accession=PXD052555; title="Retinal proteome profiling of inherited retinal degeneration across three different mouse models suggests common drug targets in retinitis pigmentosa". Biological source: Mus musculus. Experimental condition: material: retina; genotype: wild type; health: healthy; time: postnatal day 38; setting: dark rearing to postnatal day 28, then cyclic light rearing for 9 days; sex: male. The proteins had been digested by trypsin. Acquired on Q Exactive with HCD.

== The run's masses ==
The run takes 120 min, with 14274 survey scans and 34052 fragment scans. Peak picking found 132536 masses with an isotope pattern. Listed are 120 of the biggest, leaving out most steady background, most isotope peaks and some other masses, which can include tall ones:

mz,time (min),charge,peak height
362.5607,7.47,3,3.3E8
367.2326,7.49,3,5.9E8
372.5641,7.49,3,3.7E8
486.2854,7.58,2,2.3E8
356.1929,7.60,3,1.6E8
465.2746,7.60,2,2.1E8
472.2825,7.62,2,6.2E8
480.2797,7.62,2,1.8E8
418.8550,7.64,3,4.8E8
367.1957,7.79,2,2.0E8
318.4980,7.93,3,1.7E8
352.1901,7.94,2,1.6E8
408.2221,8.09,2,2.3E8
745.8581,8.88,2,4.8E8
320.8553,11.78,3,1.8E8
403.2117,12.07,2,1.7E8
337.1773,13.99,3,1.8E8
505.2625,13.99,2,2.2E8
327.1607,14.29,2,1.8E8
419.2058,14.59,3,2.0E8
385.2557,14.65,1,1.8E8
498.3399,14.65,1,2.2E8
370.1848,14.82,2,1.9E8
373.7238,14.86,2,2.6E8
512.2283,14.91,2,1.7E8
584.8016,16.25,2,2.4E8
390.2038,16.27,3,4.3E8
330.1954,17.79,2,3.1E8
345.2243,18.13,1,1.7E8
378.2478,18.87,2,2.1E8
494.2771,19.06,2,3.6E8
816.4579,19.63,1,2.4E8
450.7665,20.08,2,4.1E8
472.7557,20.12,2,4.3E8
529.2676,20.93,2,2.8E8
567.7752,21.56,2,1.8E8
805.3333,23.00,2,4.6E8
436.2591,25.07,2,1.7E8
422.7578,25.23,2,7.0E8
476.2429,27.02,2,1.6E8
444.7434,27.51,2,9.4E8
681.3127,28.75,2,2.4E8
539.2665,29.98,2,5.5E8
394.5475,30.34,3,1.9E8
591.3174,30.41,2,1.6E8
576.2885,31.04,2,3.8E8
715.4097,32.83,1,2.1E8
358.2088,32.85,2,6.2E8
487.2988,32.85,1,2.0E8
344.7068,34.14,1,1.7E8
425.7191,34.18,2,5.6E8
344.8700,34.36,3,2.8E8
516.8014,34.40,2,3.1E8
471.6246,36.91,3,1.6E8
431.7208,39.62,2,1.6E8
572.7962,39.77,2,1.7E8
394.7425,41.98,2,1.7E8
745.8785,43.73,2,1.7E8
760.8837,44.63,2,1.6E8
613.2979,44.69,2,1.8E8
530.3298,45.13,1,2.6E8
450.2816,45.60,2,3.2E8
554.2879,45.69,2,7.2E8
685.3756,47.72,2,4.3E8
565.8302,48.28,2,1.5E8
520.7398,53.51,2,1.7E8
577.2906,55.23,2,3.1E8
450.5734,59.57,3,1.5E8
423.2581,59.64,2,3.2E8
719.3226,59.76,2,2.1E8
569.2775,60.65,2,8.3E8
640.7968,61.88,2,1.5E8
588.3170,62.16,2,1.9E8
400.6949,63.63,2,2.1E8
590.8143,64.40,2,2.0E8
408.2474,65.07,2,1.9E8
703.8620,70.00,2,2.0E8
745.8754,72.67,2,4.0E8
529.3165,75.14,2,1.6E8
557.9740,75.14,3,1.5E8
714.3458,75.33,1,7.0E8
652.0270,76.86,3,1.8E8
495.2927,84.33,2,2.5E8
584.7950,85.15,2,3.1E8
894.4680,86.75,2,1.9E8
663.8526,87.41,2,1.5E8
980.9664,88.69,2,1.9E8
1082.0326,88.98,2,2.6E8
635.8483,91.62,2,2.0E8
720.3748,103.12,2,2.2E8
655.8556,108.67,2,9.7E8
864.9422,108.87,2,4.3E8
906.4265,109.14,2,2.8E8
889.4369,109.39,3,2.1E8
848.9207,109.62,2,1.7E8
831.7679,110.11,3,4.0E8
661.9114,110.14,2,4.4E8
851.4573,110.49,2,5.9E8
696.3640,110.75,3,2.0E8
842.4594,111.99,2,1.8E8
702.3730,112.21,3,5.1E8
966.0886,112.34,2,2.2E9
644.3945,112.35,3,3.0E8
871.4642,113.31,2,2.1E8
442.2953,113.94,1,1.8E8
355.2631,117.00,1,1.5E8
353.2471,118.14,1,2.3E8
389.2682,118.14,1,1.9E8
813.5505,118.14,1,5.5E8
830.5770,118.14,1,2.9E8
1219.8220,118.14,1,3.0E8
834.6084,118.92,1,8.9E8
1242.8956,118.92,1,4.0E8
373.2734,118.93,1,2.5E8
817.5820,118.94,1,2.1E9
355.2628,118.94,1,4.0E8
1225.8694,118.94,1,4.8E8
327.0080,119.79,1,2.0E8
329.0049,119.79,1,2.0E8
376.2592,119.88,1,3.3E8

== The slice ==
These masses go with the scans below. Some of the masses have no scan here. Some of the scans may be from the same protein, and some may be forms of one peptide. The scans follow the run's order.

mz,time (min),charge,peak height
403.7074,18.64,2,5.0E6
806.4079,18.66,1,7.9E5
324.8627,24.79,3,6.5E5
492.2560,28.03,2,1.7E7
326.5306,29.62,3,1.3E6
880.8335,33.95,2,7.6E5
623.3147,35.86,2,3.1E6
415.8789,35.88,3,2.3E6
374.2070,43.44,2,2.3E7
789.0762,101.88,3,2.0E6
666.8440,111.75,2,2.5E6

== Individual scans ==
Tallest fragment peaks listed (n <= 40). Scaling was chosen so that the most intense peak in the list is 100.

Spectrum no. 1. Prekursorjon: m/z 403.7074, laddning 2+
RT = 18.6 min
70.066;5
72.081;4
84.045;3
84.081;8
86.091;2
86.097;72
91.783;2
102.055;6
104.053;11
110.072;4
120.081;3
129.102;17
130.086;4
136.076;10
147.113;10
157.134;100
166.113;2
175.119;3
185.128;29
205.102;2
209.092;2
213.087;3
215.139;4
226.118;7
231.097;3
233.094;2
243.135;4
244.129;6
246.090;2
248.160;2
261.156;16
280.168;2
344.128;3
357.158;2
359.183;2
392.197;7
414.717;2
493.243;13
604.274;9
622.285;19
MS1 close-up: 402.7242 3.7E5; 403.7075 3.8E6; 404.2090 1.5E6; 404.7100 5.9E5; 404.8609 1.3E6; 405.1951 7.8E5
Peptide: ALETMNK
Chance of being right: 99%
Protein: Myelin expression factor 2 (Myef2, Q8C854)
Explained peaks:
- 84.05: E-18 immonium
- 84.08: K-17 immonium
- 86.10: L/I immonium
- 102.06: E immonium
- 104.05: M immonium
- 129.10: y1-18
- 130.09: y1-17
- 147.11: y1
- 157.13: a2
- 185.13: b2
- 205.10: int(TM-28)
- 213.09: int(ET-18)
- 215.14: int(LE-28)
- 231.10: int(ET)
- 233.09: int(TM)
- 243.14: int(LE)
- 244.13: y2-17
- 246.09: int(MN)
- 261.16: y2
- 359.18: y6-18(2+)
- 392.20: y3
- 493.24: y4
- 604.27: y5-18
- 622.29: y5

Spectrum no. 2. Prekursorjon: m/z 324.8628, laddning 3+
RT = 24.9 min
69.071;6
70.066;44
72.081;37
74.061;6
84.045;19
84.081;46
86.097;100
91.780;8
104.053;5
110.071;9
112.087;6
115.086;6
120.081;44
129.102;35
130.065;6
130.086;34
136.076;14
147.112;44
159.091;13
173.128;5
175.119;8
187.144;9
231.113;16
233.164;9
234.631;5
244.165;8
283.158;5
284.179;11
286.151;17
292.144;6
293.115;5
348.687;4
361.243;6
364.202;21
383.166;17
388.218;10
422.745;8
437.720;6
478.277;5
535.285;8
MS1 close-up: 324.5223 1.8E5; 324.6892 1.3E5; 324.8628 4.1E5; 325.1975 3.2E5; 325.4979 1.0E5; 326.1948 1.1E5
Peptide: REVWRVK
Chance of being right: 75%
Protein: Small ribosomal subunit protein uS4 (Rps9, Q6ZWN5), if the peptide is right
Explained peaks:
- 72.08: V immonium
- 74.06: y1(2+)
- 84.05: E-18 immonium
- 84.08: K-17 immonium
- 112.09: R-17 immonium
- 129.10: y1-18
- 130.09: y1-17
- 147.11: y1
- 159.09: W immonium
- 286.15: b2
- 364.20: b5(2+)

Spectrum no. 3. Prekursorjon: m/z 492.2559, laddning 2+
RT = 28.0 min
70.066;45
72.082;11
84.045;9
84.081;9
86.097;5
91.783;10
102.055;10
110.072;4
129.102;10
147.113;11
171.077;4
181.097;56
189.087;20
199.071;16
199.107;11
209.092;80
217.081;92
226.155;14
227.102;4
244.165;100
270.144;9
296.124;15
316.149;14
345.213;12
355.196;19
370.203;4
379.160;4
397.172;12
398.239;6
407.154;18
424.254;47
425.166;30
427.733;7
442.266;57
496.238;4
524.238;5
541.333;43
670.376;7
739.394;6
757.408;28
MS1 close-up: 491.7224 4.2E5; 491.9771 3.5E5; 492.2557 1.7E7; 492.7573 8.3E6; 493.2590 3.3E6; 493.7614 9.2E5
Peptide: EPSEVPTPK
Chance of being right: 99%
Protein: High mobility group protein HMG-I/HMG-Y (Hmga1, P17095)
Explained peaks:
- 70.07: P immonium
- 72.08: V immonium
- 84.05: E-18 immonium
- 84.08: K-17 immonium
- 102.06: a1
- 129.10: y1-18
- 147.11: y1
- 189.09: int(SE-28)
- 199.07: int(SE-18)
- 199.11: a2
- 209.09: b2-18
- 217.08: int(SE)
- 226.16: y2-18
- 227.10: b2
- 244.17: y2
- 296.12: b3-18
- 316.15: int(SEV)
- 345.21: y3
- 370.20: y7-18(2+)
- 424.25: y4-18
- 425.17: b4-18
- 427.73: y8(2+)
- 442.27: y4
- 524.24: b5-18
- 541.33: y5
- 670.38: y6
- 739.39: y7-18
- 757.41: y7

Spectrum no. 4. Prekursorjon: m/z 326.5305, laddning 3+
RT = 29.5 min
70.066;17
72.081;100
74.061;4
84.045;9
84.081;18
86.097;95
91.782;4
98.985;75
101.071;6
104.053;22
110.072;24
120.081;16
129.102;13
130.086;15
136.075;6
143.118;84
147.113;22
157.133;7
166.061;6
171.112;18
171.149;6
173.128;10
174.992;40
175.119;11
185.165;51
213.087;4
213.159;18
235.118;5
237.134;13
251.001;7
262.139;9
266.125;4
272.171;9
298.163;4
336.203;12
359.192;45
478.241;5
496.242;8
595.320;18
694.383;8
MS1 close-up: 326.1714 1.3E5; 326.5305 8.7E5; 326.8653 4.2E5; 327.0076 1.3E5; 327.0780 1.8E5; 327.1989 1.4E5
Peptide: AVLVVHPDK
Chance of being right: 99%
Protein: Auxilin (Dnajc6, Q80TZ3) (or a close relative)
Explained peaks:
- 70.07: P immonium
- 72.08: V immonium
- 74.06: y1(2+)
- 84.08: K-17 immonium
- 86.10: L/I immonium
- 110.07: H immonium
- 129.10: y1-18
- 130.09: y1-17
- 143.12: a2
- 147.11: y1
- 171.11: b2
- 185.17: int(VL-28)
- 213.09: int(PD)
- 213.16: int(VL)
- 235.12: int(HP)
- 237.13: int(VH)
- 262.14: y2
- 298.16: y5(2+)
- 336.20: int(VVH)
- 359.19: y3
- 478.24: y4-18
- 595.32: y5
- 694.38: y6

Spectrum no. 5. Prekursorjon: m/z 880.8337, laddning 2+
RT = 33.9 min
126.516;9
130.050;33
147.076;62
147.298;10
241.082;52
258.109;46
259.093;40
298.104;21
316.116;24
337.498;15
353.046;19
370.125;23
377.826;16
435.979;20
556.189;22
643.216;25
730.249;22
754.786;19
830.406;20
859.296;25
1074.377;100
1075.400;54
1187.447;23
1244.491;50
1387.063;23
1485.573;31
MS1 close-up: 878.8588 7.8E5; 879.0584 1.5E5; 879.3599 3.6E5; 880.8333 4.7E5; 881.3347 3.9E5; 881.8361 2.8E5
Peptide: EEEEGISQESSEEEQ plus a sodium ion in place of a proton (+21.982 Da), site not determined
Chance of being right: 90%
Protein: High mobility group protein HMG-I/HMG-Y (Hmga1, P17095)
Explained peaks:
- 130.05: y1-17
- 147.08: y1
- 241.08: b2-18
- 258.11: int(QE)
- 259.09: b2
- 298.10: y2
- 316.12: int(EEG)
- 370.13: b3-18
- 556.19: y4
- 643.22: y5
- 730.25: y6
- 859.30: y7
- 1074.38: y9
- 1187.45: y10
- 1244.49: y11
- 1485.57: y13-17

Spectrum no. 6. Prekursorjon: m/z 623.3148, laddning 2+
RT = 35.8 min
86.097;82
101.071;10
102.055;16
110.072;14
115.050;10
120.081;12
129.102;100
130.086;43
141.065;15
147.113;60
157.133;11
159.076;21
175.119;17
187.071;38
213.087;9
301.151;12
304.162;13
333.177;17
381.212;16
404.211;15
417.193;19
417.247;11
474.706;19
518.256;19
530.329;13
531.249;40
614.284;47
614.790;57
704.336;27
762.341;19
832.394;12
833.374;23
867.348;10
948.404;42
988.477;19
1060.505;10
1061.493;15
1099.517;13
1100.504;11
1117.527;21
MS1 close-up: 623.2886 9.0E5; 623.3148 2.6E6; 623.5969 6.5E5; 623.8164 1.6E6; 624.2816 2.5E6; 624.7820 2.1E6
Peptide: KGDLQWNAGEK
Chance of being right: 99%
Protein: Clathrin coat assembly protein AP180 (Snap91, Q61548)
Explained peaks:
- 86.10: L/I immonium
- 101.07: Q immonium
- 102.06: E immonium
- 129.10: y1-18
- 130.09: y1-17
- 147.11: y1
- 301.15: b3
- 333.18: y3
- 404.21: y4
- 518.26: y5
- 704.34: y6
- 832.39: y7
- 1060.51: y9
- 1099.52: b10
- 1100.50: y10-17
- 1117.53: y10
Likely interfering peptide: GEIDAHEDSFK [z=2] - b2 187.07, y3 381.21, y6 762.34, y7 833.37, b8 867.35, y8 948.40, y9 1061.49

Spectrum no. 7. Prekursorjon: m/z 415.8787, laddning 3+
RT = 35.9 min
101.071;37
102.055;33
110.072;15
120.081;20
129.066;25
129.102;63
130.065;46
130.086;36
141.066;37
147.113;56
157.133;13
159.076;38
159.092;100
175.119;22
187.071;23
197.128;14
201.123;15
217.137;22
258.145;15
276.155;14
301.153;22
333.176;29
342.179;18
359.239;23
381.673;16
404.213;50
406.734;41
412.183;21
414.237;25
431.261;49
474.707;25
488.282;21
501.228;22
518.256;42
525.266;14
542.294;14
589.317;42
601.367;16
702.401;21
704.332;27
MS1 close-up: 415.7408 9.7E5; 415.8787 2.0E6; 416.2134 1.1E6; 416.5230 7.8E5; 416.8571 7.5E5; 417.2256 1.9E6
Same neutral mass as scan 6, at another charge and at about the same time. Recurring here: that scan's b3, y1, y3, y4, y5 and y6.
Peptide: KGDLQWNAGEK
Chance of being right: 99%
Protein: Clathrin coat assembly protein AP180 (Snap91, Q61548)
Explained peaks:
- 101.07: Q immonium
- 102.06: E immonium
- 129.10: y1-18
- 130.09: y1-17
- 147.11: y1
- 159.09: W immonium
- 258.15: y2-18
- 276.16: y2
- 301.15: b3
- 333.18: y3
- 404.21: y4
- 414.24: b4
- 501.23: y5-17
- 518.26: y5
- 525.27: b5-17
- 542.29: b5
- 704.33: y6

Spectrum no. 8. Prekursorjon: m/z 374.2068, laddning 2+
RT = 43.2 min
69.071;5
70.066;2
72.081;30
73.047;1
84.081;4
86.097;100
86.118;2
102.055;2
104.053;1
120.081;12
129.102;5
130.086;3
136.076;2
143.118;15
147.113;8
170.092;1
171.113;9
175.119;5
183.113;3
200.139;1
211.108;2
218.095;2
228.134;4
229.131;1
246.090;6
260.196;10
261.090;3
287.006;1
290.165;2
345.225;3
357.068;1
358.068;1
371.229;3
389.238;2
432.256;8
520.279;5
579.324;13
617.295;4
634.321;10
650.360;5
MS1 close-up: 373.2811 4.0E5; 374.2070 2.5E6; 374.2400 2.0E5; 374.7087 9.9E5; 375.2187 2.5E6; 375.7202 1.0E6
Peptide: LGDAMLK
Chance of being right: 65%
Protein: F-box only protein 40 (Fbxo40, P62932), if the peptide is right
Explained peaks:
- 84.08: K-17 immonium
- 86.10: L/I immonium
- 104.05: M immonium
- 129.10: y1-18
- 130.09: y1-17
- 143.12: a2
- 147.11: y1
- 171.11: b2
- 260.20: y2
- 617.30: y6-17
- 634.32: y6

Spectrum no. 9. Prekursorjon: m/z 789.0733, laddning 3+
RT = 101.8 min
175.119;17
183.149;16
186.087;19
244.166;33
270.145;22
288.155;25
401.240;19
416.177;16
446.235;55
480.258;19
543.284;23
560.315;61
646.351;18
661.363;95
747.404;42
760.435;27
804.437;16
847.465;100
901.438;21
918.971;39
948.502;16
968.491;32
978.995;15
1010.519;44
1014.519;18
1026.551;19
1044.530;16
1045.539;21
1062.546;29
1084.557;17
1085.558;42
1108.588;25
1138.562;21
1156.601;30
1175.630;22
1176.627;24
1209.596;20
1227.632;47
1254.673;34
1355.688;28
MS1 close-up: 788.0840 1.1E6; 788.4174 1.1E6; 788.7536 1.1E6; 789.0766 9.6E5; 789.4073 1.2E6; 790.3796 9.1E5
Peptide: (+42.01)-SGQTLTDRIAAAQYSVTGSAVAR
Chance of being right: 99%
Protein: Clathrin coat assembly protein AP180 (Snap91, Q61548)
Explained peaks:
- 175.12: y1
- 186.09: int(GQ)
- 270.15: int(SVT-18)
- 288.16: int(SVT)
- 416.18: b4
- 543.28: b10(2+)
- 560.32: y6
- 661.36: y7
- 760.44: y8
- 847.47: y9
- 901.44: b8
- 918.97: y18(2+)
- 1010.52: y10
- 1014.52: b9
- 1085.56: b10
- 1156.60: b11
- 1227.63: b12
- 1355.69: b13

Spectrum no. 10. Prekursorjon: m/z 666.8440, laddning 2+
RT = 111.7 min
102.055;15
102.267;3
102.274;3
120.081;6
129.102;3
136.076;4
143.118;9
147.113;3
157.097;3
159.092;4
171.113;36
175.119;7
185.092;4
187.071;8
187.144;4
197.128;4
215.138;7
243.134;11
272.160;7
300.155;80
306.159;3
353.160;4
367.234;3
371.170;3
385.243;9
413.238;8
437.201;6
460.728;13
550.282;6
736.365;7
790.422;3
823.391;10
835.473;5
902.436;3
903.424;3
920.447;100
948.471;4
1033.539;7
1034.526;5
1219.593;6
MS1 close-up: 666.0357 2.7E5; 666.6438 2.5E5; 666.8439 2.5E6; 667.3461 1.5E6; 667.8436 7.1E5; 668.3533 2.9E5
Peptide: LGELPSWIMMR
Chance of being right: 99%
Protein: ATP synthase F(0) complex subunit f, mitochondrial (Atp5mf, P56135)
Explained peaks:
- 102.06: E immonium
- 143.12: a2
- 157.10: int(PS-28)
- 159.09: W immonium
- 171.11: b2
- 175.12: y1
- 185.09: int(PS)
- 187.07: int(GE)
- 215.14: int(EL-28)
- 243.13: int(EL)
- 272.16: a3
- 300.16: b3
- 306.16: y2
- 353.16: int(PSW-18)
- 371.17: int(PSW)
- 385.24: a4
- 413.24: b4
- 437.20: y3
- 460.73: y7(2+)
- 550.28: y4
- 736.37: y5
- 823.39: y6
- 902.44: y7-18
- 903.42: y7-17
- 920.45: y7
- 1033.54: y8
- 1219.59: y10

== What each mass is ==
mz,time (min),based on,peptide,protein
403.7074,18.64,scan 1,ALETMNK,Myef2
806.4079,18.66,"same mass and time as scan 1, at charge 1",ALETMNK,Myef2
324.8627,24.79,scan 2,REVWRVK (uncertain),"Rps9, if the peptide is right"
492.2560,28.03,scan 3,EPSEVPTPK,Hmga1
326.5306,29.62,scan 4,AVLVVHPDK,Dnajc6 (or a close relative)
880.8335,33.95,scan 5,EEEEGISQESSEEEQ + a sodium ion in place of a proton (+21.982 Da) (site open),Hmga1
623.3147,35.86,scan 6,KGDLQWNAGEK,Snap91
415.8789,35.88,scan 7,KGDLQWNAGEK,Snap91
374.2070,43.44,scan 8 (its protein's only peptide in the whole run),LGDAMLK (uncertain),"Fbxo40, if the peptide is right (rests on one peptide)"
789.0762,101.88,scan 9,(+42.01)-SGQTLTDRIAAAQYSVTGSAVAR,Snap91
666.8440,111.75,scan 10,LGELPSWIMMR,Atp5mf

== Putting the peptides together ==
- Scans 3 and 5: 2 peptides of High mobility group protein HMG-I/HMG-Y (Hmga1, P17095). These scans cover residues 47-55 and 93-107 of its 107 residues.
- Scans 6, 7 and 9: 2 peptides of Clathrin coat assembly protein AP180 (Snap91, Q61548). These scans cover residues 2-24 and 775-785 of its 901 residues.